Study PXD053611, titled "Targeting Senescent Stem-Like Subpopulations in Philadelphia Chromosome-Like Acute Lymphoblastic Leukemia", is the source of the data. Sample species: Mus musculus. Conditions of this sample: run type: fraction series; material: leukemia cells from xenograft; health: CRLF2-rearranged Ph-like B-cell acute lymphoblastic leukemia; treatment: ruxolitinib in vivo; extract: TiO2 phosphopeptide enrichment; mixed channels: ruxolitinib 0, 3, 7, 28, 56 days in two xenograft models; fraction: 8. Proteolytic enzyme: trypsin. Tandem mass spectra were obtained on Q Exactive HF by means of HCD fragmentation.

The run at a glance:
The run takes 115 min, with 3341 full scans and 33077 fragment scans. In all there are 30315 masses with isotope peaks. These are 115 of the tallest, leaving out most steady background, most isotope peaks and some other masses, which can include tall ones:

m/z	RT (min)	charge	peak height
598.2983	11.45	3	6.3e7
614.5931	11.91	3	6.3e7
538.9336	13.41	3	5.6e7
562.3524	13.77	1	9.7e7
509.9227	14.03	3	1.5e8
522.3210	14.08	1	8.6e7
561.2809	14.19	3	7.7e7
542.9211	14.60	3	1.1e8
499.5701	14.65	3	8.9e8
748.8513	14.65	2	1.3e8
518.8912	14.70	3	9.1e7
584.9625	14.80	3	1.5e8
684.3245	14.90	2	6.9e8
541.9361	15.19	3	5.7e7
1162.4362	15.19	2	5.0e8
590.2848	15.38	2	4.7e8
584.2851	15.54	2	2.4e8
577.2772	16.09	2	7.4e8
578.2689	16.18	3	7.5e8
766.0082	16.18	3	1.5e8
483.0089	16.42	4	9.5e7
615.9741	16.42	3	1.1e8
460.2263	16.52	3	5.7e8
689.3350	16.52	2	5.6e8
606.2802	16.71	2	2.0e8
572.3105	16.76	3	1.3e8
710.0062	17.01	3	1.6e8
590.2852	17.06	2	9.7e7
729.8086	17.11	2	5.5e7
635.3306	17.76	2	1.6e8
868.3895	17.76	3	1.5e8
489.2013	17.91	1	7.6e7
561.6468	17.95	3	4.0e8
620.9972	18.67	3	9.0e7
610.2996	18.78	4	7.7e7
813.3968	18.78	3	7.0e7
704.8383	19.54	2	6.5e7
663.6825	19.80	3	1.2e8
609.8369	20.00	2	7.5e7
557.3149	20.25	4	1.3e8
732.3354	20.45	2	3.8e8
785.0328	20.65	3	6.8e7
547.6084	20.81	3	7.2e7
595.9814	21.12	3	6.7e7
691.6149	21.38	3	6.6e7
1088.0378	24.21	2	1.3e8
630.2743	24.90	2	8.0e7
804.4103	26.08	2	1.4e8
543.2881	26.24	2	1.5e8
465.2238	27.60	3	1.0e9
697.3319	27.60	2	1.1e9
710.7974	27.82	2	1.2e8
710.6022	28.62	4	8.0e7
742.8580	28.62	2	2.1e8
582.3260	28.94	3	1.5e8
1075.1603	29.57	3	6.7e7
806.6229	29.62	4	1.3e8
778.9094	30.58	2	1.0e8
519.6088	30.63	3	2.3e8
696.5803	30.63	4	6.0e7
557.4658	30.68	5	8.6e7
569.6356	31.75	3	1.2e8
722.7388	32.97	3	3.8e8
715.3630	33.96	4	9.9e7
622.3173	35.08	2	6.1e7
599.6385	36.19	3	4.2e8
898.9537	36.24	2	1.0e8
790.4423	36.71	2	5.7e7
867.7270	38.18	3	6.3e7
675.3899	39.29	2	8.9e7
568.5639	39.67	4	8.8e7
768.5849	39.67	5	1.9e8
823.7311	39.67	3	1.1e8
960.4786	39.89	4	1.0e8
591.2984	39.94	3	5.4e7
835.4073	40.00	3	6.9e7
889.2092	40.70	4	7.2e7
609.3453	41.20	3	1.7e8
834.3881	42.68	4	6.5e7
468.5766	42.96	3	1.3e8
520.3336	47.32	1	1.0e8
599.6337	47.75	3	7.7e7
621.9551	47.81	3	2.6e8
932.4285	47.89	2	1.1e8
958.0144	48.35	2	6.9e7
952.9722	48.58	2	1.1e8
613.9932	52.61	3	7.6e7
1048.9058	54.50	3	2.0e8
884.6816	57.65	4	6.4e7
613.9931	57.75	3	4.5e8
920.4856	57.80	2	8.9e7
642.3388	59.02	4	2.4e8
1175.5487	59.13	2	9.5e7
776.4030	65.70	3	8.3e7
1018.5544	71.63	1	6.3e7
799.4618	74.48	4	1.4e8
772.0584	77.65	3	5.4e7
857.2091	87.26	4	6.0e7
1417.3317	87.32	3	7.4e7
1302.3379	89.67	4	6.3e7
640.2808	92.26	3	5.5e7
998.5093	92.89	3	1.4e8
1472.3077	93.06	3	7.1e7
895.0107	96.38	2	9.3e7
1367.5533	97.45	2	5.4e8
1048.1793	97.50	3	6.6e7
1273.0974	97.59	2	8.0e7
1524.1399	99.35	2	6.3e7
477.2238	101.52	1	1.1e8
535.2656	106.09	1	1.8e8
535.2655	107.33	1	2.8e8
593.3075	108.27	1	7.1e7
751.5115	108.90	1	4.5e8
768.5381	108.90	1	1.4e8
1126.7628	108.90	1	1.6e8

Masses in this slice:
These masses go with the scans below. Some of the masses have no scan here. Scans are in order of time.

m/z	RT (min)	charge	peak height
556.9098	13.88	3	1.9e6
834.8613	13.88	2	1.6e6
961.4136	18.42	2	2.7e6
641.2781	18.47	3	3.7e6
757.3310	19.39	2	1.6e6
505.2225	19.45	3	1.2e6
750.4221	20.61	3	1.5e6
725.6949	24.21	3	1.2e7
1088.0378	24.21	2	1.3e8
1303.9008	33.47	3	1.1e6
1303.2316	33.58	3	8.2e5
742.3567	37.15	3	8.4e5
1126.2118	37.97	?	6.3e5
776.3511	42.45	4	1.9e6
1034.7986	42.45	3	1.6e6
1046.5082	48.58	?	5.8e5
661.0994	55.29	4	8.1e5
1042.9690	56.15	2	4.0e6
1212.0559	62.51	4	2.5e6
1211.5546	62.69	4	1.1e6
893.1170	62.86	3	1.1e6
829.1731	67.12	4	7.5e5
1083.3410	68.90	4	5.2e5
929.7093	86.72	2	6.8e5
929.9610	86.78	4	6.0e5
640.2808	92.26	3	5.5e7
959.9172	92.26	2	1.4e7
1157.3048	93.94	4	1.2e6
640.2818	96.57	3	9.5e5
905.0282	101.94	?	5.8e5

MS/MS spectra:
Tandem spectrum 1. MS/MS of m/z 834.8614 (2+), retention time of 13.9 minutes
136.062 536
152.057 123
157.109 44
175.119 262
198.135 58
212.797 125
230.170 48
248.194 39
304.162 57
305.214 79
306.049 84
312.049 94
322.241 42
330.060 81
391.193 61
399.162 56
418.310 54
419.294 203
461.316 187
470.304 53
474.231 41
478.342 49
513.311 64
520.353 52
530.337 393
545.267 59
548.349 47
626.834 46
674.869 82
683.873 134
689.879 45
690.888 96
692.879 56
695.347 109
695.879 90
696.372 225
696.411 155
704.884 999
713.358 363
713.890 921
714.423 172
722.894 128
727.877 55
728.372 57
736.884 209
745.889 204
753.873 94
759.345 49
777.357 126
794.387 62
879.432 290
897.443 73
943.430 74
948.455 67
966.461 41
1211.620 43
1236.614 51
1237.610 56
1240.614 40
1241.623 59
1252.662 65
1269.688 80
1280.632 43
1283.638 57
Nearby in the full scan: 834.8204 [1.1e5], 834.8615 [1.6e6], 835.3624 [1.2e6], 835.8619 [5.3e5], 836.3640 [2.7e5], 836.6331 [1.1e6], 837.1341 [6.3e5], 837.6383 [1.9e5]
Best candidate: (tmtpro)-RS(ph)PS(ph)PAAM(ox)SER
Match confidence: 85%
Identified fragments: [(157.109, "y1-H2O"), (175.119, "y1"), (304.162, "y2"), (305.214, "whole tag"), (391.193, "y3"), (461.316, "b1"), (474.231, "y4-CH4SO"), (530.337, "b2-H3PO4"), (545.267, "y5-CH4SO"), (713.358, "y7-CH4SO"), (759.345, "y7-H2O"), (777.357, "y7"), (794.387, "b4-H3PO4"), (943.430, "y9-H3PO4")]

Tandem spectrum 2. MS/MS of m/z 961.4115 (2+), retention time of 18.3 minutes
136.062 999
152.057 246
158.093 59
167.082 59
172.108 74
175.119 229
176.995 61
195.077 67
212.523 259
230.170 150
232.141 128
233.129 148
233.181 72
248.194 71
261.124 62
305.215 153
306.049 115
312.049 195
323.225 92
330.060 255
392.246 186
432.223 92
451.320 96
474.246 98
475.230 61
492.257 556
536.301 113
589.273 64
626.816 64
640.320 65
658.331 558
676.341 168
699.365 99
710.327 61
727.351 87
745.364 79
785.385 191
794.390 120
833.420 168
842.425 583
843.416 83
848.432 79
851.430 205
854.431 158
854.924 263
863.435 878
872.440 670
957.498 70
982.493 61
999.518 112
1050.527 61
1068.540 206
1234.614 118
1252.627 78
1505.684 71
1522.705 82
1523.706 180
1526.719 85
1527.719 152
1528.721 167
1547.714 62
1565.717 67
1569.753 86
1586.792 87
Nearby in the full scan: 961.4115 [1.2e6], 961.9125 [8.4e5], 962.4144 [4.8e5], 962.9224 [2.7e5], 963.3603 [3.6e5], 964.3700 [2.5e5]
Best candidate: (tmtpro)-SGSYSGRS(ph)PS(ph)PYGR
Match confidence: 99%
Identified fragments: [(158.093, "y1-NH3"), (175.119, "y1"), (232.141, "y2"), (305.215, "whole tag"), (392.246, "b1"), (474.246, "y4-H2O"), (475.230, "y4-NH3"), (492.257, "y4"), (536.301, "b3"), (658.331, "y6-H3PO4"), (699.365, "b4"), (843.416, "b6"), (982.493, "b7-NH3"), (999.518, "b7"), (1068.540, "b8-H3PO4")]

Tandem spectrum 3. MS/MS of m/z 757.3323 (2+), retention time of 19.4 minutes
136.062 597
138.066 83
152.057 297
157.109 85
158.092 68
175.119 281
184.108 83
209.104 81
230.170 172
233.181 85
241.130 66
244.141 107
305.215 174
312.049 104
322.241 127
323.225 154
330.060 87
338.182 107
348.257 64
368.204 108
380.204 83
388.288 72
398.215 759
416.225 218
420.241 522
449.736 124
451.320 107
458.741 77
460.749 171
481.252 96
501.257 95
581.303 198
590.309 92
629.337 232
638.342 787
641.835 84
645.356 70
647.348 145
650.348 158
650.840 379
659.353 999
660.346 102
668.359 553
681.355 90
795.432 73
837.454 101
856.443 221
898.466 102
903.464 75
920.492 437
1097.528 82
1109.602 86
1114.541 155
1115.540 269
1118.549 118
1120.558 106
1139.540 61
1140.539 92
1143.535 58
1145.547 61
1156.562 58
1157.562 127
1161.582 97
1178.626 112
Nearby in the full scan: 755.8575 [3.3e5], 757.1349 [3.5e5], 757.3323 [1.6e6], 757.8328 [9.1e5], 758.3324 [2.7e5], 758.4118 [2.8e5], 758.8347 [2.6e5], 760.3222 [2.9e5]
Best candidate: (tmtpro)-DFNRT(ph)PGS(ph)R
Match confidence: 99%
Identified fragments: [(157.109, "y1-H2O"), (158.092, "y1-NH3"), (175.119, "y1"), (244.141, "y2-H3PO4"), (305.215, "whole tag"), (398.215, "y4-H3PO4"), (420.241, "b1"), (460.749, "b5-H3PO4++"), (681.355, "b3"), (837.454, "b4"), (920.492, "b5-H3PO4")]

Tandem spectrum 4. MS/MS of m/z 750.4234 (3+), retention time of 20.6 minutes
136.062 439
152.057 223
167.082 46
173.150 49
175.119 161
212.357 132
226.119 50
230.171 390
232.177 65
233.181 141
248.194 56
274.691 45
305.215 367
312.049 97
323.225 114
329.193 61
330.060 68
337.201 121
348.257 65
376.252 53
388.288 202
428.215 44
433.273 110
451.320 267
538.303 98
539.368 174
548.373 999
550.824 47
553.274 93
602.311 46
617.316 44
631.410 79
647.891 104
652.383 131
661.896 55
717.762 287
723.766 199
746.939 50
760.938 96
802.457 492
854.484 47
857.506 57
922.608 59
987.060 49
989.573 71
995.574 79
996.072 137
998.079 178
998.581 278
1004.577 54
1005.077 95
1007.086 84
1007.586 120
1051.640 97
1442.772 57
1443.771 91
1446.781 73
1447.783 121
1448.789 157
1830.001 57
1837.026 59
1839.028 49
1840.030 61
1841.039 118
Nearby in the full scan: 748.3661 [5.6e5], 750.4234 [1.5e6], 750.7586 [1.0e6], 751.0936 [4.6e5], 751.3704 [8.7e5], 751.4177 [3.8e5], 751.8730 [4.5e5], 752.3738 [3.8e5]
Best candidate: (tmtpro)-QK(tmtpro)SEGRPET(ph)PK(tmtpro)
Match confidence: 99%
Identified fragments: [(274.691, "y2++"), (305.215, "whole tag"), (433.273, "b1"), (451.320, "y1"), (548.373, "y2"), (631.410, "y3-H3PO4"), (647.891, "b6++"), (717.762, "prec-H3PO4+++"), (760.938, "b8++"), (802.457, "b9-H3PO4++"), (857.506, "y5-H3PO4")]

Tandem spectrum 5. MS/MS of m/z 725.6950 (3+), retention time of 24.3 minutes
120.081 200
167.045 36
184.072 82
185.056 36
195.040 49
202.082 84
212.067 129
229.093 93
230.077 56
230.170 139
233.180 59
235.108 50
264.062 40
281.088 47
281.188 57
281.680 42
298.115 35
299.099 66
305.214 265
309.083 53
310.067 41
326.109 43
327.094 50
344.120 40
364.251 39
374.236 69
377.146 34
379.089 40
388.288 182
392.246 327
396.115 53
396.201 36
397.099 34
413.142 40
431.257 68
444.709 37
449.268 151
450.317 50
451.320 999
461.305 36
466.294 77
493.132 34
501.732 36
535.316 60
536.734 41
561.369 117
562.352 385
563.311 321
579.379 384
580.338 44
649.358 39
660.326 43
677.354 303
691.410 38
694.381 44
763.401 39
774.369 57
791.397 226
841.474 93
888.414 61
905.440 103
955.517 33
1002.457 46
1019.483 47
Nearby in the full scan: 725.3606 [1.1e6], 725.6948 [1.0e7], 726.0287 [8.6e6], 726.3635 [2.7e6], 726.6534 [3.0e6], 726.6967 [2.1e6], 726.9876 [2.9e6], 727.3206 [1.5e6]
Best candidate: (tmtpro)-SGNNNNNSNNDFQK(tmtpro)
Match confidence: 99%
Identified fragments: [(120.081, "immonium F"), (184.072, "int. NS-H2O"), (202.082, "int. NS"), (229.093, "int. NN"), (230.077, "int. ND"), (281.680, "y2-NH3++"), (305.214, "whole tag"), (344.120, "int. NND"), (364.251, "a1"), (377.146, "int. NDF"), (392.246, "b1"), (431.257, "b2-H2O"), (449.268, "b2"), (451.320, "y1"), (535.316, "a3"), (561.369, "y2-H2O"), (562.352, "y2-NH3"), (563.311, "b3"), (579.379, "y2"), (649.358, "a4"), (660.326, "b4-NH3"), (677.354, "b4"), (763.401, "a5"), (774.369, "b5-NH3"), (791.397, "b5"), (841.474, "y4"), (888.414, "b6-NH3"), (905.440, "b6"), (955.517, "y5"), (1002.457, "b7-NH3"), (1019.483, "b7")]

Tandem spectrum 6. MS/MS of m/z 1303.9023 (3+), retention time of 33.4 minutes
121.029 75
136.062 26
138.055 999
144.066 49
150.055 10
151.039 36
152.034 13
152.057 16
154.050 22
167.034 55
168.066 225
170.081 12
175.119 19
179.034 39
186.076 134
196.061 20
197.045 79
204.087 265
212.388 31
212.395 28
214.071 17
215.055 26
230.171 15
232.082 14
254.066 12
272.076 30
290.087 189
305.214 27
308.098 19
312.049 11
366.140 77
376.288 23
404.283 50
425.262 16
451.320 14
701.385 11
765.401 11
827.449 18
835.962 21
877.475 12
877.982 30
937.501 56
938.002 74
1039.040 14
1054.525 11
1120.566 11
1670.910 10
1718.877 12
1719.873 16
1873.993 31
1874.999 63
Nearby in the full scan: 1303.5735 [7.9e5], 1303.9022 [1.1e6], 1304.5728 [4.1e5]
Best candidate: (tmtpro)-VVN(HexNAc4Hex5NeuGc2)STTGPGEHLR selected as M+2
Match confidence: 90%
Identified fragments: [(138.055, "ox HexNAc fragment"), (144.066, "ox HexNAc fragment"), (168.066, "ox HexNAc-2H2O"), (175.119, "y1"), (186.076, "ox HexNAc-H2O"), (204.087, "ox HexNAc"), (290.087, "ox NeuGc-H2O"), (305.214, "whole tag"), (308.098, "ox NeuGc"), (366.140, "ox HexHexNAc"), (376.288, "a1"), (404.283, "b1"), (425.262, "y3"), (765.401, "y7"), (835.962, "Y0++"), (937.501, "Y1++"), (938.002, "Y1++ iso1"), (1039.040, "Y2++"), (1054.525, "y10"), (1670.910, "Y0"), (1873.993, "Y1"), (1874.999, "Y1 iso1")]

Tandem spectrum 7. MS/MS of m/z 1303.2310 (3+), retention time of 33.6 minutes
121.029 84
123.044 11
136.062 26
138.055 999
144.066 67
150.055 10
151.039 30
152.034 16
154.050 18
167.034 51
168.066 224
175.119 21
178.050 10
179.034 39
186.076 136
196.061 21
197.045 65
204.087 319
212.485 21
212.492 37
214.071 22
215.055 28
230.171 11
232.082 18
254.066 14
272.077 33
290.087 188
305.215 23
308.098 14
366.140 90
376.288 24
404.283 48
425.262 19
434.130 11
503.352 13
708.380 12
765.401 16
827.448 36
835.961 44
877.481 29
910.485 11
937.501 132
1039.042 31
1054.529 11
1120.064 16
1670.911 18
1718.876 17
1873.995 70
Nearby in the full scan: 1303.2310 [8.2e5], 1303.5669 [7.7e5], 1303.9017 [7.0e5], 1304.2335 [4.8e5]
Best candidate: (tmtpro)-VVN(HexNAc4Hex5NeuGc2)STTGPGEHLR
Match confidence: 90%
Identified fragments: [(138.055, "ox HexNAc fragment"), (144.066, "ox HexNAc fragment"), (168.066, "ox HexNAc-2H2O"), (175.119, "y1"), (186.076, "ox HexNAc-H2O"), (204.087, "ox HexNAc"), (290.087, "ox NeuGc-H2O"), (305.215, "whole tag"), (308.098, "ox NeuGc"), (366.140, "ox HexHexNAc"), (376.288, "a1"), (404.283, "b1"), (425.262, "y3"), (503.352, "b2"), (708.380, "y6"), (765.401, "y7"), (835.961, "Y0++"), (937.501, "Y1++"), (1039.042, "Y2++"), (1054.529, "y10"), (1120.064, "Y3++"), (1670.911, "Y0"), (1873.995, "Y1")]

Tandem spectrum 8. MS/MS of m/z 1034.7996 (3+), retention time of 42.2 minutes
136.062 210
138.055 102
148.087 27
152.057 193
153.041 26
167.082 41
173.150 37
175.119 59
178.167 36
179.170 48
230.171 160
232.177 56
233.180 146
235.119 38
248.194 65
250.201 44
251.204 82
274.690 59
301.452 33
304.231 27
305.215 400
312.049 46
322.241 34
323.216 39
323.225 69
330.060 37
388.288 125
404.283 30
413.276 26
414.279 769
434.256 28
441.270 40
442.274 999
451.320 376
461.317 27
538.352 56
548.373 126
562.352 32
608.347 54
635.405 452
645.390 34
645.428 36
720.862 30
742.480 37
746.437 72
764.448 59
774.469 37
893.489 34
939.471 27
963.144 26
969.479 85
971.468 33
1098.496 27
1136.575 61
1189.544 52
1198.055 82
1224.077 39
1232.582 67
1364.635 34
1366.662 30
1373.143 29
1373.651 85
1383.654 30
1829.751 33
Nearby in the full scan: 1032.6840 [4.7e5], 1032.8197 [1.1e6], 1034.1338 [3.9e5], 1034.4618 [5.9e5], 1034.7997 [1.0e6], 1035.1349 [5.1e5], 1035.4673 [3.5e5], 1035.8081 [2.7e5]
Best candidate: (tmtpro)-HPS(ph)GS(ph)NVSFSRDTEGGEEEPSK(tmtpro) selected as M+1
Match confidence: 25%
Close rivals: (tmtpro)-HPSGS(ph)NVS(ph)FSRDTEGGEEEPSK(tmtpro) selected as M+1 - 15%; (tmtpro)-HPS(ph)GSNVS(ph)FSRDTEGGEEEPSK(tmtpro) selected as M+1 - 15%; (tmtpro)-HPSGS(ph)NVSFS(ph)RDTEGGEEEPSK(tmtpro) selected as M+1 - 15%
These differ only in where the modification sits.
Identified fragments (top candidate): [(305.215, "whole tag"), (414.279, "a1"), (442.274, "b1"), (451.320, "y1"), (538.352, "y2"), (608.347, "b3-H3PO4"), (635.405, "y3"), (746.437, "y4-H2O"), (764.448, "y4"), (893.489, "y5"), (1136.575, "y8"), (1366.662, "y10")]

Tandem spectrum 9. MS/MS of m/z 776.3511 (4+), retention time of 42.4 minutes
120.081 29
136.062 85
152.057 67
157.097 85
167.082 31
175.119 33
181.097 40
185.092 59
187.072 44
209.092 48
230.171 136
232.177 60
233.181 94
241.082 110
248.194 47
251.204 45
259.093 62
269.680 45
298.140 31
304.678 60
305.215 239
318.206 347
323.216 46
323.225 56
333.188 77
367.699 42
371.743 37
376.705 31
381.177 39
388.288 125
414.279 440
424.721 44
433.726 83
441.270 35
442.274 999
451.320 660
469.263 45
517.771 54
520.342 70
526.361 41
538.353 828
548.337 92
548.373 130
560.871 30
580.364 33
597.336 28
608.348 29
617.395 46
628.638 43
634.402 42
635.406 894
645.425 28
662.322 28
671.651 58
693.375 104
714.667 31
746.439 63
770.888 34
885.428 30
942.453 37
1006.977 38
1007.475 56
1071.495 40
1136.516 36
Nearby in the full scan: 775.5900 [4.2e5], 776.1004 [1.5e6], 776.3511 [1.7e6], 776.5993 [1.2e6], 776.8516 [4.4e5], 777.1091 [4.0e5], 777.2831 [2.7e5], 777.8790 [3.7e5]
Best candidate: (tmtpro)-HPS(ph)GSNVS(ph)FSRDTEGGEEEPSK(tmtpro) selected as M+1
Match confidence: 35%
Close rivals: (tmtpro)-HPS(ph)GSNVSFS(ph)RDTEGGEEEPSK(tmtpro) selected as M+1 - 30%; (tmtpro)-HPS(ph)GSNVSFSRDT(ph)EGGEEEPSK(tmtpro) selected as M+1 - 20%
These differ only in where the modification sits.
Identified fragments (top candidate): [(120.081, "immonium F"), (157.097, "int. PS-CO"), (167.082, "int. PS-H2O"), (185.092, "int. PS"), (187.072, "int. EG"), (241.082, "int. EE-H2O"), (259.093, "int. EE"), (269.680, "y2++"), (304.678, "b3-H3PO4++"), (305.215, "whole tag"), (318.206, "y3++"), (333.188, "b4-H3PO4++"), (376.705, "b5-H3PO4++"), (414.279, "a1"), (433.726, "b6-H3PO4++"), (442.274, "b1"), (451.320, "y1"), (520.342, "y2-H2O"), (538.353, "y2"), (608.348, "b3-H3PO4"), (617.395, "y3-H2O"), (635.406, "y3"), (746.439, "y4-H2O")]

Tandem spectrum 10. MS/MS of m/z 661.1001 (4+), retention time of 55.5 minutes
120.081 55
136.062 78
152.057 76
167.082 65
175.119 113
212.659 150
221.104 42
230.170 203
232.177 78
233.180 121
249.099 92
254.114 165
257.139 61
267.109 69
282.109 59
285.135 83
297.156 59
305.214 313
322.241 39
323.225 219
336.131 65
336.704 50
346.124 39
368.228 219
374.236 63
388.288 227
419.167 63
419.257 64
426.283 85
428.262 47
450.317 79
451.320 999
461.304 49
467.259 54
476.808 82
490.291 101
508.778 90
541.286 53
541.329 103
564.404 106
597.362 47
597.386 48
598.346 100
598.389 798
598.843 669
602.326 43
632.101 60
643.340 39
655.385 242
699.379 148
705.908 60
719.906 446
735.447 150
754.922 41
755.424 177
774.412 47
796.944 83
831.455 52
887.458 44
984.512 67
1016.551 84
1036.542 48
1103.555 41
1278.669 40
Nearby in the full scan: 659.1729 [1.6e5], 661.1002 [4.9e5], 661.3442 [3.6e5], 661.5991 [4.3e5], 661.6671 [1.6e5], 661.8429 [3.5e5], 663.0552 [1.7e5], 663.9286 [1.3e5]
Best candidate: (tmtpro)-NK(tmtpro)TEDLEATS(ph)EHFK(tmtpro)
Match confidence: 80%
Close rivals: (tmtpro)-NK(tmtpro)TEDLEAT(ph)SEHFK(tmtpro) - 15%
These differ only in where the modification sits.
Identified fragments (top candidate): [(120.081, "immonium F"), (249.099, "int. EH-H2O"), (257.139, "int. HF-CO"), (267.109, "int. EH"), (285.135, "int. HF"), (305.214, "whole tag"), (346.124, "int. TED"), (368.228, "y3++"), (419.257, "b1"), (426.283, "b2++"), (451.320, "y1"), (467.259, "y5-H3PO4++"), (476.808, "b3++"), (541.329, "b4++"), (598.389, "y2"), (598.843, "b5++"), (655.385, "b6++"), (719.906, "b7++"), (735.447, "y3"), (755.424, "b8++"), (796.944, "b9-H2O++"), (1103.555, "y13-NH3++")]

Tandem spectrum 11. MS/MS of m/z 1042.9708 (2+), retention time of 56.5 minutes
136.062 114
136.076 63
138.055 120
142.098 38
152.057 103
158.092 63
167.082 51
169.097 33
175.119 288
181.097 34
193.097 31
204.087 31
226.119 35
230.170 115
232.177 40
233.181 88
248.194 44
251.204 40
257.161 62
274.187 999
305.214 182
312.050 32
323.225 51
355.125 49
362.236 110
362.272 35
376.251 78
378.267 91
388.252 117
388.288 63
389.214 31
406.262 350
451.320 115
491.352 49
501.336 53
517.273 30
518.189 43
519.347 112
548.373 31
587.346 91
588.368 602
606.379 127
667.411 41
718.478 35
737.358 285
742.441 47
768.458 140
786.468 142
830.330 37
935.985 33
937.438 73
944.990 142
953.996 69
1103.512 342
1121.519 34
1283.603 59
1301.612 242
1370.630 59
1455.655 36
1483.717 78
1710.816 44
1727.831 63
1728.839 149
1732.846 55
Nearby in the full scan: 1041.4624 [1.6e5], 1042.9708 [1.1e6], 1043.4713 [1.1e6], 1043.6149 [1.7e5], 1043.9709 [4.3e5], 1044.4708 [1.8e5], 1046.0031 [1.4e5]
Best candidate: (tmtpro)-TLS(ph)PTPS(ph)AEGYQDVR
Match confidence: 65%
Close rivals: (tmtpro)-TLSPT(ph)PS(ph)AEGYQDVR - 25%; (tmtpro)-TLS(ph)PT(ph)PSAEGYQDVR - 5%
These differ only in where the modification sits.
Identified fragments (top candidate): [(136.076, "immonium Y"), (158.092, "y1-NH3"), (175.119, "y1"), (257.161, "y2-NH3"), (274.187, "y2"), (305.214, "whole tag"), (378.267, "a1"), (389.214, "y3"), (406.262, "b1"), (491.352, "a2"), (501.336, "b2-H2O"), (517.273, "y4"), (519.347, "b2"), (588.368, "b3-H3PO4"), (737.358, "y6"), (786.468, "b5-H3PO4"), (937.438, "y8"), (1103.512, "y10-H3PO4"), (1301.612, "y12-H3PO4")]

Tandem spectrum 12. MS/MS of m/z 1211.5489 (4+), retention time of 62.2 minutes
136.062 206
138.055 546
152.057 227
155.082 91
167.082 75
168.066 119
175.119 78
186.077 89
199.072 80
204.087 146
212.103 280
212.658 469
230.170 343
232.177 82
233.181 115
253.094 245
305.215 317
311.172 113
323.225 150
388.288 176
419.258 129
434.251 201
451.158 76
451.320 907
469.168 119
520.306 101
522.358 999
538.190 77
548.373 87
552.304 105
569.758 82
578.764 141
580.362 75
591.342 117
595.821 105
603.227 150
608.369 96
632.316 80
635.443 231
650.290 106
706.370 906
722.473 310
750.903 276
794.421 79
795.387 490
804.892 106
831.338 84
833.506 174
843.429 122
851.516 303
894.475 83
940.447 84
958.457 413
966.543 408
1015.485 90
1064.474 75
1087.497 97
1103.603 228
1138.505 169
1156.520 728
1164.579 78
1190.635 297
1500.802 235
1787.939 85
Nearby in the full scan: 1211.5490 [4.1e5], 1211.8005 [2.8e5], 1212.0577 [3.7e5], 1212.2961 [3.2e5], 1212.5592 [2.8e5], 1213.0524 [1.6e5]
Best candidate: (tmtpro)-NTADHDES(ph)PPRT(ph)PTGNAPSSESDIDISSPNVSHDESIAK(tmtpro)
Match confidence: 65%
Close rivals: (tmtpro)-NTADHDES(ph)PPRTPT(ph)GNAPSSESDIDISSPNVSHDESIAK(tmtpro) - 20%; (tmtpro)-NTADHDES(ph)PPRTPTGNAPSSES(ph)DIDISSPNVSHDESIAK(tmtpro) - 5%
These differ only in where the modification sits.
Identified fragments (top candidate): [(212.103, "int. PN"), (253.094, "int. DH"), (305.215, "whole tag"), (311.172, "int. PNV"), (419.258, "b1"), (451.320, "y1"), (469.168, "int. SHDE"), (520.306, "b2"), (522.358, "y2"), (552.304, "y7++"), (578.764, "b8-H3PO4++"), (591.342, "b3"), (595.821, "y8++"), (603.227, "int. PSSESD"), (635.443, "y3"), (650.290, "int. PNVSHD"), (706.370, "b4"), (722.473, "y4"), (750.903, "y11++"), (794.421, "y12++"), (833.506, "y5-H2O"), (843.429, "b5"), (851.516, "y5"), (894.475, "y14++"), (940.447, "b6-H2O"), (958.457, "b6"), (966.543, "y6"), (1064.474, "b17-H3PO4++"), (1087.497, "b7"), (1103.603, "y7"), (1156.520, "b8-H3PO4"), (1190.635, "y8"), (1500.802, "y11"), (1787.939, "y14")]

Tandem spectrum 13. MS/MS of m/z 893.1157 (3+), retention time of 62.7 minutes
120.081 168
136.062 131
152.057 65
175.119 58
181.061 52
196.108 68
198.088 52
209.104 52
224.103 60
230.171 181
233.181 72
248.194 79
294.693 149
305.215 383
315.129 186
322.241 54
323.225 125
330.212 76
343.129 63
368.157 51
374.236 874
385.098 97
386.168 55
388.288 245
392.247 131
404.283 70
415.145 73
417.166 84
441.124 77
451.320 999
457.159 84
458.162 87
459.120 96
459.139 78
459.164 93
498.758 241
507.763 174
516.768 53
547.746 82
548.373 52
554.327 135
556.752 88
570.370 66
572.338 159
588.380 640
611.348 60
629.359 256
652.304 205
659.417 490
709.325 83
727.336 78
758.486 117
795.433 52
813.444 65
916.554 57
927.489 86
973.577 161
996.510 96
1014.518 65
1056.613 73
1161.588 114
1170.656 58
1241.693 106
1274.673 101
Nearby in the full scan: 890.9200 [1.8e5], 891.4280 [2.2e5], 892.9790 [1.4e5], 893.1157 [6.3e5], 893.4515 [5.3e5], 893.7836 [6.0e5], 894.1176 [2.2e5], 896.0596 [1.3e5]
Best candidate: (tmtpro)-S(ph)PTGPSNSFLANM(ox)GGTVAHK(tmtpro)
Match confidence: 95%
Identified fragments: [(120.081, "immonium F"), (209.104, "int. AH"), (294.693, "y2++"), (305.215, "whole tag"), (330.212, "y3++"), (386.168, "int. PSNS"), (451.320, "y1"), (570.370, "y2-H2O"), (572.338, "b3-H3PO4"), (588.380, "y2"), (629.359, "b4-H3PO4"), (652.304, "b3-H2O"), (659.417, "y3"), (709.325, "b4-H2O"), (727.336, "b4"), (758.486, "y4"), (813.444, "b6-H3PO4"), (916.554, "y6"), (973.577, "y7"), (1014.518, "b8-H3PO4"), (1056.613, "y8-CH4SO"), (1161.588, "b9-H3PO4"), (1170.656, "y9-CH4SO"), (1241.693, "y10-CH4SO"), (1274.673, "b10-H3PO4")]

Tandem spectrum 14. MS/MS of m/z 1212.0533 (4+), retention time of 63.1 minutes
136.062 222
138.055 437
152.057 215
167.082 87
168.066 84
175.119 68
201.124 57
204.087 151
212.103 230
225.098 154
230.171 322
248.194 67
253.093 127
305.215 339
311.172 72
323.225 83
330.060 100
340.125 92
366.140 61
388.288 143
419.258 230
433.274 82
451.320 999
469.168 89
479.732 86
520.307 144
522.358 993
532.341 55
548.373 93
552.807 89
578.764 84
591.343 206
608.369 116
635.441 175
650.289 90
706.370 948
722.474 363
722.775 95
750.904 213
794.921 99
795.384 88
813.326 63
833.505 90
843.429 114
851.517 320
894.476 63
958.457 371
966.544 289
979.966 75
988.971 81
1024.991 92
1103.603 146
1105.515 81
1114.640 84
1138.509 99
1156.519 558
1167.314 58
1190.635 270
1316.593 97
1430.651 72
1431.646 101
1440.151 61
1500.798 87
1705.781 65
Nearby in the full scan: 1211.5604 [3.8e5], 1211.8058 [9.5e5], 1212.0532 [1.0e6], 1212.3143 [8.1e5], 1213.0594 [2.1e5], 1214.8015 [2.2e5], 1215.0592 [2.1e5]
Best candidate: (tmtpro)-NTADHDES(ph)PPRTPTGNAPSSES(ph)DIDISSPNVSHDESIAK(tmtpro) selected as M+2
Match confidence: 25%
Close rivals: (tmtpro)-NTADHDES(ph)PPRTPTGNAPSSESDIDISS(ph)PNVSHDESIAK(tmtpro) selected as M+2 - 25%; (tmtpro)-NTADHDES(ph)PPRTPTGNAPS(ph)SESDIDISSPNVSHDESIAK(tmtpro) selected as M+2 - 20%; (tmtpro)-NTADHDES(ph)PPRTPTGNAPSS(ph)ESDIDISSPNVSHDESIAK(tmtpro) selected as M+2 - 20%
These differ only in where the modification sits.
Identified fragments (top candidate): [(201.124, "int. IS"), (212.103, "int. PN"), (225.098, "int. SH"), (253.093, "int. DH"), (305.215, "whole tag"), (311.172, "int. PNV"), (340.125, "int. SHD"), (419.258, "b1"), (451.320, "y1"), (469.168, "int. SHDE"), (479.732, "b6++"), (520.307, "b2"), (522.358, "y2"), (578.764, "b8-H3PO4++"), (591.343, "b3"), (635.441, "y3"), (650.289, "int. PNVSHD"), (706.370, "b4"), (722.474, "y4"), (750.904, "y11++"), (833.505, "y5-H2O"), (843.429, "b5"), (851.517, "y5"), (894.476, "y14++"), (958.457, "b6"), (966.544, "y6"), (988.971, "b16-H3PO4++"), (1103.603, "y7"), (1156.519, "b8-H3PO4"), (1190.635, "y8"), (1500.798, "y11")]

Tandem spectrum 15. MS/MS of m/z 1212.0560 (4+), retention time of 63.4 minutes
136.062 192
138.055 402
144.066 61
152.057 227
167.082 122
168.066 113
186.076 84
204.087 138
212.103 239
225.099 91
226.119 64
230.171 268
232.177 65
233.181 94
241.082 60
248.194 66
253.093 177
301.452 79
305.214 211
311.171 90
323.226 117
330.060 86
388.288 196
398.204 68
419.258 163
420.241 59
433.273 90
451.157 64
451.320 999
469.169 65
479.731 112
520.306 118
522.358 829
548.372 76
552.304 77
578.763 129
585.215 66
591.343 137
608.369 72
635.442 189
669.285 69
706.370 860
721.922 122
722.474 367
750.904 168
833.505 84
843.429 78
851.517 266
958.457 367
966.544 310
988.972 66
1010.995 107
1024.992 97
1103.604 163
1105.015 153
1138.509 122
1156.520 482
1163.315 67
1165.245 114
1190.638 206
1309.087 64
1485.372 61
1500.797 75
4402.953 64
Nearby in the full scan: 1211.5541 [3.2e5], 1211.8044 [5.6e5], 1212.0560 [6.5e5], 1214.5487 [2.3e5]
Best candidate: (tmtpro)-NTADHDES(ph)PPRTPTGNAPSSESDIDISS(ph)PNVSHDESIAK(tmtpro) selected as M+2
Match confidence: 50%
Close rivals: (tmtpro)-NTADHDES(ph)PPRTPTGNAPSSES(ph)DIDISSPNVSHDESIAK(tmtpro) selected as M+2 - 10%; (tmtpro)-NTADHDES(ph)PPRTPTGNAPS(ph)SESDIDISSPNVSHDESIAK(tmtpro) selected as M+2 - 10%; (tmtpro)-NTADHDES(ph)PPRTPTGNAPSS(ph)ESDIDISSPNVSHDESIAK(tmtpro) selected as M+2 - 10%
These differ only in where the modification sits.
Identified fragments (top candidate): [(212.103, "int. PN"), (225.099, "int. SH"), (253.093, "int. DH"), (305.214, "whole tag"), (311.171, "int. PNV"), (398.204, "int. PNVS"), (419.258, "b1"), (451.320, "y1"), (469.169, "int. SHDE"), (479.731, "b6++"), (520.306, "b2"), (522.358, "y2"), (552.304, "y7++"), (578.763, "b8-H3PO4++"), (591.343, "b3"), (635.442, "y3"), (706.370, "b4"), (722.474, "y4"), (750.904, "y11++"), (833.505, "y5-H2O"), (843.429, "b5"), (851.517, "y5"), (958.457, "b6"), (966.544, "y6"), (988.972, "b16-H3PO4++"), (1103.604, "y7"), (1156.520, "b8-H3PO4"), (1190.638, "y8"), (1500.797, "y11")]

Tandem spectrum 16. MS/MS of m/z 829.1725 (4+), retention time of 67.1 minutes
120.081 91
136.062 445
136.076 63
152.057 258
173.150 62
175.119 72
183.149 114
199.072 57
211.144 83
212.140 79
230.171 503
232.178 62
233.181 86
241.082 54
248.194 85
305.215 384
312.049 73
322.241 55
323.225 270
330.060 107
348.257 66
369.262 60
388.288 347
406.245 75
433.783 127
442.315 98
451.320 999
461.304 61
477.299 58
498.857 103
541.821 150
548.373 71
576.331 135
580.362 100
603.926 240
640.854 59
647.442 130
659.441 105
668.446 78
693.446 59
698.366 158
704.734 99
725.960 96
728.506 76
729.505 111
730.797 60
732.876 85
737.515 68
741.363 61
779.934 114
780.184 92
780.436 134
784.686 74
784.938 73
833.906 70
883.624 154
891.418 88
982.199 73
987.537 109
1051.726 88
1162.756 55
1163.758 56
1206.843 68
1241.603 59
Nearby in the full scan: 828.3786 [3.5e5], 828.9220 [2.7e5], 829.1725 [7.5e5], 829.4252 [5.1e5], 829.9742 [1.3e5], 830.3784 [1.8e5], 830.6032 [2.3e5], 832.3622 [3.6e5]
Best candidate: (tmtpro)-K(tmtpro)ESES(ph)EDSS(ph)DDEPLIK(tmtpro)K(tmtpro) selected as M+1
Match confidence: 50%
Close rivals: (tmtpro)-K(tmtpro)ESES(ph)EDS(ph)SDDEPLIK(tmtpro)K(tmtpro) selected as M+1 - 50%
These differ only in where the modification sits.
Identified fragments (top candidate): [(305.215, "whole tag"), (369.262, "b1++"), (433.783, "b2++"), (442.315, "y2++"), (451.320, "y1"), (477.299, "b3++"), (498.857, "y3++"), (541.821, "b4++"), (576.331, "b5-H3PO4++"), (603.926, "y5++"), (640.854, "b6-H3PO4++"), (659.441, "y6-H2O++"), (668.446, "y6++"), (698.366, "b7-H3PO4++"), (725.960, "y7++"), (737.515, "b1"), (883.624, "y2"), (1206.843, "y5")]

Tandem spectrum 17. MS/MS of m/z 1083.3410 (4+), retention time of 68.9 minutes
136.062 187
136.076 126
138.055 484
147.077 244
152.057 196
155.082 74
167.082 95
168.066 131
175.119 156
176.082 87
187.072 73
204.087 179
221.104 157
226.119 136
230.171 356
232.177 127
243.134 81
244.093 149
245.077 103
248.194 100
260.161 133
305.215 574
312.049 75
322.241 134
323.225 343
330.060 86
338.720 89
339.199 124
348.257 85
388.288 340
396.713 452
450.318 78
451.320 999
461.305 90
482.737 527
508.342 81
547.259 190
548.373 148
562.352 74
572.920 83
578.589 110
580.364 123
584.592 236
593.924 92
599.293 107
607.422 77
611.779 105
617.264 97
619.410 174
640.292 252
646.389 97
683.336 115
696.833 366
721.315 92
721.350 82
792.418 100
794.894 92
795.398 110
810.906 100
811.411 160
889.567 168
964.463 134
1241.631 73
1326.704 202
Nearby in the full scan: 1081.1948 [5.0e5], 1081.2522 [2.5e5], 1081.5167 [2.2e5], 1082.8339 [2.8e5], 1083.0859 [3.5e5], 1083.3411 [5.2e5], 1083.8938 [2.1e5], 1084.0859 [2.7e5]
Best candidate: none found

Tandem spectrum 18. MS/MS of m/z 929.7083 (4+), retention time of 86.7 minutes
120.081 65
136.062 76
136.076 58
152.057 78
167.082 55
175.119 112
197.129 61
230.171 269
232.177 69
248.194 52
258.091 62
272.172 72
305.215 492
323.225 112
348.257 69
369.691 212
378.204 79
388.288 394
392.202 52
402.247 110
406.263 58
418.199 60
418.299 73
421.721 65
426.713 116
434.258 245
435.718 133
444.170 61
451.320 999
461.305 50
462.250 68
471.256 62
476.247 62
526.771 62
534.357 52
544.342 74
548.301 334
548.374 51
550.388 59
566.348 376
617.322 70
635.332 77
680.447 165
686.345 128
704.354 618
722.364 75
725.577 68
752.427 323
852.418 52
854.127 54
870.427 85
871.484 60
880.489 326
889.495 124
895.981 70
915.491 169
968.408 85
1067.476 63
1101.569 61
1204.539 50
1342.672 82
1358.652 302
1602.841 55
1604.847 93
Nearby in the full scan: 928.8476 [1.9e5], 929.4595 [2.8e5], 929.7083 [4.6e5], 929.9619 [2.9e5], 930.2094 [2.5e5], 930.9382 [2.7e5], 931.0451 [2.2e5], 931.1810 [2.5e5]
Best candidate: (tmtpro)-ENSS(ph)PSVTSANLDHTK(tmtpro)PC(cam)WYWDK(tmtpro) selected as M+1
Match confidence: 70%
Close rivals: (tmtpro)-ENSSPS(ph)VTSANLDHTK(tmtpro)PC(cam)WYWDK(tmtpro) selected as M+1 - 20%
These differ only in where the modification sits.
Identified fragments (top candidate): [(136.076, "immonium Y"), (258.091, "int. PC(cam)"), (305.215, "whole tag"), (406.263, "a1"), (434.258, "b1"), (444.170, "int. PC(cam)W"), (451.320, "y1"), (534.357, "int. TK(tmtpro)"), (548.301, "b2"), (566.348, "y2"), (617.322, "b3-H2O"), (635.332, "b3"), (704.354, "b4-H3PO4"), (752.427, "y3"), (895.981, "y8++"), (915.491, "y4"), (968.408, "b6-H2O"), (1067.476, "b7-H2O"), (1101.569, "y5"), (1358.652, "y7")]

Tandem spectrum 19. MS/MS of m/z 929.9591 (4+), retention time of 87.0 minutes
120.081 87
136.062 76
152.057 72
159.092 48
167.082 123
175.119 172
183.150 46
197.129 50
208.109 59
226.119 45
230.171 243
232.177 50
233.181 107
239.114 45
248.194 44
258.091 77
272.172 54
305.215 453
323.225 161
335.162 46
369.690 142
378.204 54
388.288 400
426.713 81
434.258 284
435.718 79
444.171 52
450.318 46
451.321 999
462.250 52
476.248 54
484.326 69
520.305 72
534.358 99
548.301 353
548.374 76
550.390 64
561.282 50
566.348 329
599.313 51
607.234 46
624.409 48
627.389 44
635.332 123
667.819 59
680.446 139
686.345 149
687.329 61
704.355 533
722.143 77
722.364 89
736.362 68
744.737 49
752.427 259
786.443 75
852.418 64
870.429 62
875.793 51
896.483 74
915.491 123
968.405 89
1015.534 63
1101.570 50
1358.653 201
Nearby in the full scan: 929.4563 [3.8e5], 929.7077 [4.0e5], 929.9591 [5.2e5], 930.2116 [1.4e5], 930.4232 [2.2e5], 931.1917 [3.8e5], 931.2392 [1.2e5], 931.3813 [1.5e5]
Best candidate: (tmtpro)-ENSS(ph)PSVTSANLDHTK(tmtpro)PC(cam)WYWDK(tmtpro) selected as M+2
Match confidence: 40%
Close rivals: (tmtpro)-ENSSPS(ph)VTSANLDHTK(tmtpro)PC(cam)WYWDK(tmtpro) selected as M+2 - 30%; (tmtpro)-ENSSPSVTS(ph)ANLDHTK(tmtpro)PC(cam)WYWDK(tmtpro) selected as M+2 - 5%; (tmtpro)-ENSSPSVT(ph)SANLDHTK(tmtpro)PC(cam)WYWDK(tmtpro) selected as M+2 - 5%
These differ only in where the modification sits.
Identified fragments (top candidate): [(159.092, "immonium W"), (239.114, "int. HT"), (258.091, "int. PC(cam)"), (305.215, "whole tag"), (434.258, "b1"), (444.171, "int. PC(cam)W"), (451.321, "y1"), (520.305, "a2"), (534.358, "int. TK(tmtpro)"), (548.301, "b2"), (566.348, "y2"), (607.234, "int. PC(cam)WY"), (635.332, "b3"), (704.355, "b4-H3PO4"), (752.427, "y3"), (786.443, "int. DHTK(tmtpro)"), (915.491, "y4"), (968.405, "b6-H2O"), (1101.570, "y5"), (1358.653, "y7")]

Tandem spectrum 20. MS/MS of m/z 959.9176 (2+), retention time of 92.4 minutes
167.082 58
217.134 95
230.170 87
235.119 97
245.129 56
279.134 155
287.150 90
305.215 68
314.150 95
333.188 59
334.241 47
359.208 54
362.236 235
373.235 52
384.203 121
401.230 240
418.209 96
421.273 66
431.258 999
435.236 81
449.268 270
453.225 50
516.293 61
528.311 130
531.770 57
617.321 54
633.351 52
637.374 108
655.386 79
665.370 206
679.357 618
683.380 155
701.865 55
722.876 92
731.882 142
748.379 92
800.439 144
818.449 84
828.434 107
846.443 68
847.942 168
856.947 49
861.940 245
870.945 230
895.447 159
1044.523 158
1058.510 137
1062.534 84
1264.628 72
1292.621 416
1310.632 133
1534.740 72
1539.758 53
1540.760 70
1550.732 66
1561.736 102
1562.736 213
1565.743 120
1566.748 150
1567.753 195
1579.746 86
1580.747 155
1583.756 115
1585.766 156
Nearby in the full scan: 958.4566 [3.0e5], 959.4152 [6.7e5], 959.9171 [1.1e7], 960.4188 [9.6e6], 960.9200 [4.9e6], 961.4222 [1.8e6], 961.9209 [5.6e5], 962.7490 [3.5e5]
Best candidate: (tmtpro)-GS(ph)PHYFS(ph)PFRPY
Match confidence: 99%
Identified fragments: [(279.134, "y2"), (305.215, "whole tag"), (334.241, "a1"), (362.236, "b1"), (401.230, "int. PFR"), (418.209, "y3-NH3"), (431.258, "b2-H3PO4"), (435.236, "y3"), (528.311, "b3-H3PO4"), (665.370, "b4-H3PO4"), (679.357, "y5"), (748.379, "y6-H3PO4"), (828.434, "b5-H3PO4"), (895.447, "y7-H3PO4"), (1058.510, "y8-H3PO4"), (1292.621, "y10-H3PO4")]

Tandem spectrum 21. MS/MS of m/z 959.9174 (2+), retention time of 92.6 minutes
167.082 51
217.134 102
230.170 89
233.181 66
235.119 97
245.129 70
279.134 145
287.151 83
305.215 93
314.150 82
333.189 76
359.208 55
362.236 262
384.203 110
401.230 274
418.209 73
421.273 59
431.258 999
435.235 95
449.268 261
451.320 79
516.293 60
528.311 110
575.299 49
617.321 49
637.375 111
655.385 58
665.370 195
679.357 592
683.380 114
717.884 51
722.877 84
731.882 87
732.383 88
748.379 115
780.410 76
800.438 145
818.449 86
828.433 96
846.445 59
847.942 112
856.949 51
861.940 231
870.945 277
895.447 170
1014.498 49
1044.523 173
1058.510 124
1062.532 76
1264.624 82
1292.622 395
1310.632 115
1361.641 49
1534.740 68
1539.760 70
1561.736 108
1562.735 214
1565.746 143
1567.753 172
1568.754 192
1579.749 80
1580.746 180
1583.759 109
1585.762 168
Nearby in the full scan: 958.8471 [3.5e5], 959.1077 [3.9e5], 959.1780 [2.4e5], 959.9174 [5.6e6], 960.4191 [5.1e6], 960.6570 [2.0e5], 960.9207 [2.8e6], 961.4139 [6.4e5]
Same precursor as scan 20 and at about the same time. Recurring here: that scan's b1, y2, y3 and y5.
Best candidate: (tmtpro)-GS(ph)PHYFS(ph)PFRPY
Match confidence: 99%
Identified fragments: [(279.134, "y2"), (305.215, "whole tag"), (362.236, "b1"), (401.230, "int. PFR"), (418.209, "y3-NH3"), (431.258, "b2-H3PO4"), (435.235, "y3"), (528.311, "b3-H3PO4"), (665.370, "b4-H3PO4"), (679.357, "y5"), (748.379, "y6-H3PO4"), (828.433, "b5-H3PO4"), (895.447, "y7-H3PO4"), (1058.510, "y8-H3PO4"), (1292.622, "y10-H3PO4")]

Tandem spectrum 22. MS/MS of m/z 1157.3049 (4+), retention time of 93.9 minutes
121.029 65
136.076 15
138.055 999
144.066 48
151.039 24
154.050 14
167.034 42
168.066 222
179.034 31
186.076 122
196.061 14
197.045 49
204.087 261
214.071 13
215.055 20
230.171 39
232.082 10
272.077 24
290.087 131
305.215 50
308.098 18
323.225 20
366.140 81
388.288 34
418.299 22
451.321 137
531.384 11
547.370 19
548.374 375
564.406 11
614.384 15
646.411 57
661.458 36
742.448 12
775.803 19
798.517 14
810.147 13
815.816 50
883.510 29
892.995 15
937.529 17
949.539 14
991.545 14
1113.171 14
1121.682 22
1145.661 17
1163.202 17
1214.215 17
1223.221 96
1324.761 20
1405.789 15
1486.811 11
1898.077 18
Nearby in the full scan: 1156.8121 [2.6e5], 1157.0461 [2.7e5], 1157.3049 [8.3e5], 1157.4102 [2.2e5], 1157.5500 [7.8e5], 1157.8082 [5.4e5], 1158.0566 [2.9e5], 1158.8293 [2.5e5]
Best candidate: (tmtpro)-LLDLSRNNLTHLPK(tmtpro), glycosylated (about 2384 Da of glycan, composition uncertain)
Match confidence: 90%
Identified fragments: [(138.055, "ox HexNAc fragment"), (144.066, "ox HexNAc fragment"), (168.066, "ox HexNAc-2H2O"), (186.076, "ox HexNAc-H2O"), (204.087, "ox HexNAc"), (305.215, "whole tag"), (366.140, "ox HexHexNAc"), (418.299, "b1"), (451.321, "y1"), (531.384, "b2"), (548.374, "y2"), (646.411, "b3"), (661.458, "y3"), (798.517, "y4"), (815.816, "Y1+++"), (883.510, "Y2+++"), (937.529, "Y3+++"), (991.545, "Y4+++"), (1121.682, "Y0++"), (1223.221, "Y1++"), (1324.761, "Y2++"), (1405.789, "Y3++"), (1486.811, "Y4++")]

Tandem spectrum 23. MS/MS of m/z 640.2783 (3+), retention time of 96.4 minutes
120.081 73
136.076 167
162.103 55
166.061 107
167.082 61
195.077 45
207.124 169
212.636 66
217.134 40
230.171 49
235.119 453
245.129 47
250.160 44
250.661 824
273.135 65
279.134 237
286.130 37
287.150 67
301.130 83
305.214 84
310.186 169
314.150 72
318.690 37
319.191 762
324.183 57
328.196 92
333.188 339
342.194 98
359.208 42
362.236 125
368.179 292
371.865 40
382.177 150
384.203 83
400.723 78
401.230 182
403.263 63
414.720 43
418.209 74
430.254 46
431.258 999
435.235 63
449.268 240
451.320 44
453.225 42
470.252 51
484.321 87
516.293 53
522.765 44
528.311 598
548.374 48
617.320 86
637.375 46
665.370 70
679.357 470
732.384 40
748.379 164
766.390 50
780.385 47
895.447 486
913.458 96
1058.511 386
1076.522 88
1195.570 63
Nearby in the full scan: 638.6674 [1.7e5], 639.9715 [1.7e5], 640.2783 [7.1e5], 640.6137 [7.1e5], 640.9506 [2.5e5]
The same neutral mass as scan 21, in a different charge state, but 4 min later. The peaks in common include that scan's b1, y2, y3 and y5.
Best candidate: (tmtpro)-GS(ph)PHYFS(ph)PFRPY
Match confidence: 99%
Identified fragments: [(120.081, "immonium F"), (136.076, "immonium Y"), (207.124, "int. PH-CO"), (217.134, "int. PF-CO"), (235.119, "int. PH"), (245.129, "int. PF"), (273.135, "int. HY-CO"), (279.134, "y2"), (301.130, "int. HY"), (305.214, "whole tag"), (333.188, "b4-H3PO4++"), (362.236, "b1"), (382.177, "b4++"), (401.230, "int. PFR"), (414.720, "b5-H3PO4++"), (418.209, "y3-NH3"), (431.258, "b2-H3PO4"), (435.235, "y3"), (528.311, "b3-H3PO4"), (665.370, "b4-H3PO4"), (679.357, "y5"), (748.379, "y6-H3PO4"), (895.447, "y7-H3PO4"), (1058.511, "y8-H3PO4"), (1195.570, "y9-H3PO4")]

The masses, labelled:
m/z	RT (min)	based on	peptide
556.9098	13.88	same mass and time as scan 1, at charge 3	(tmtpro)-RS(ph)PS(ph)PAAM(ox)SER
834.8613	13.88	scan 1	(tmtpro)-RS(ph)PS(ph)PAAM(ox)SER
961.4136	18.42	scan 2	(tmtpro)-SGSYSGRS(ph)PS(ph)PYGR
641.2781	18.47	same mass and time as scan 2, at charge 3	(tmtpro)-SGSYSGRS(ph)PS(ph)PYGR
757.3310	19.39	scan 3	(tmtpro)-DFNRT(ph)PGS(ph)R
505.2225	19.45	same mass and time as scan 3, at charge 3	(tmtpro)-DFNRT(ph)PGS(ph)R
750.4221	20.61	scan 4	(tmtpro)-QK(tmtpro)SEGRPET(ph)PK(tmtpro)
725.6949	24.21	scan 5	(tmtpro)-SGNNNNNSNNDFQK(tmtpro)
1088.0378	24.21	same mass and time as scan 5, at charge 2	(tmtpro)-SGNNNNNSNNDFQK(tmtpro)
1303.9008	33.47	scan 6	(tmtpro)-VVN(HexNAc4Hex5NeuGc2)STTGPGEHLR selected as M+2
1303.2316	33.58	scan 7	(tmtpro)-VVN(HexNAc4Hex5NeuGc2)STTGPGEHLR
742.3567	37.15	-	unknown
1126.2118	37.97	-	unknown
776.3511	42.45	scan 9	(tmtpro)-HPS(ph)GSNVS(ph)FSRDTEGGEEEPSK(tmtpro) selected as M+1 (site uncertain)
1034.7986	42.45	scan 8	(tmtpro)-HPS(ph)GS(ph)NVSFSRDTEGGEEEPSK(tmtpro) selected as M+1 (only a guess)
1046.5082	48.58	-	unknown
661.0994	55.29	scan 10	(tmtpro)-NK(tmtpro)TEDLEATS(ph)EHFK(tmtpro) (site uncertain)
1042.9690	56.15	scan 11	(tmtpro)-TLS(ph)PTPS(ph)AEGYQDVR (site uncertain)
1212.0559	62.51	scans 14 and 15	(tmtpro)-NTADHDES(ph)PPRTPTGNAPSSESDIDISS(ph)PNVSHDESIAK(tmtpro) selected as M+2 (uncertain)
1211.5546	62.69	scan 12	(tmtpro)-NTADHDES(ph)PPRT(ph)PTGNAPSSESDIDISSPNVSHDESIAK(tmtpro) (site uncertain)
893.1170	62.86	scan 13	(tmtpro)-S(ph)PTGPSNSFLANM(ox)GGTVAHK(tmtpro)
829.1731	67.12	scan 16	(tmtpro)-K(tmtpro)ESES(ph)EDSS(ph)DDEPLIK(tmtpro)K(tmtpro) selected as M+1 (site uncertain)
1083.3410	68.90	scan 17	unknown
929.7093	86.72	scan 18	(tmtpro)-ENSS(ph)PSVTSANLDHTK(tmtpro)PC(cam)WYWDK(tmtpro) selected as M+1 (site uncertain)
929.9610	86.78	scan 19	(tmtpro)-ENSS(ph)PSVTSANLDHTK(tmtpro)PC(cam)WYWDK(tmtpro) selected as M+2 (only a guess)
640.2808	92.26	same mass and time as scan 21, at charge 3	(tmtpro)-GS(ph)PHYFS(ph)PFRPY
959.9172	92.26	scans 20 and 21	(tmtpro)-GS(ph)PHYFS(ph)PFRPY
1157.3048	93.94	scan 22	(tmtpro)-LLDLSRNNLTHLPK(tmtpro) plus an N-glycan near 2384 Da; its composition is open
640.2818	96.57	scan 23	(tmtpro)-GS(ph)PHYFS(ph)PFRPY
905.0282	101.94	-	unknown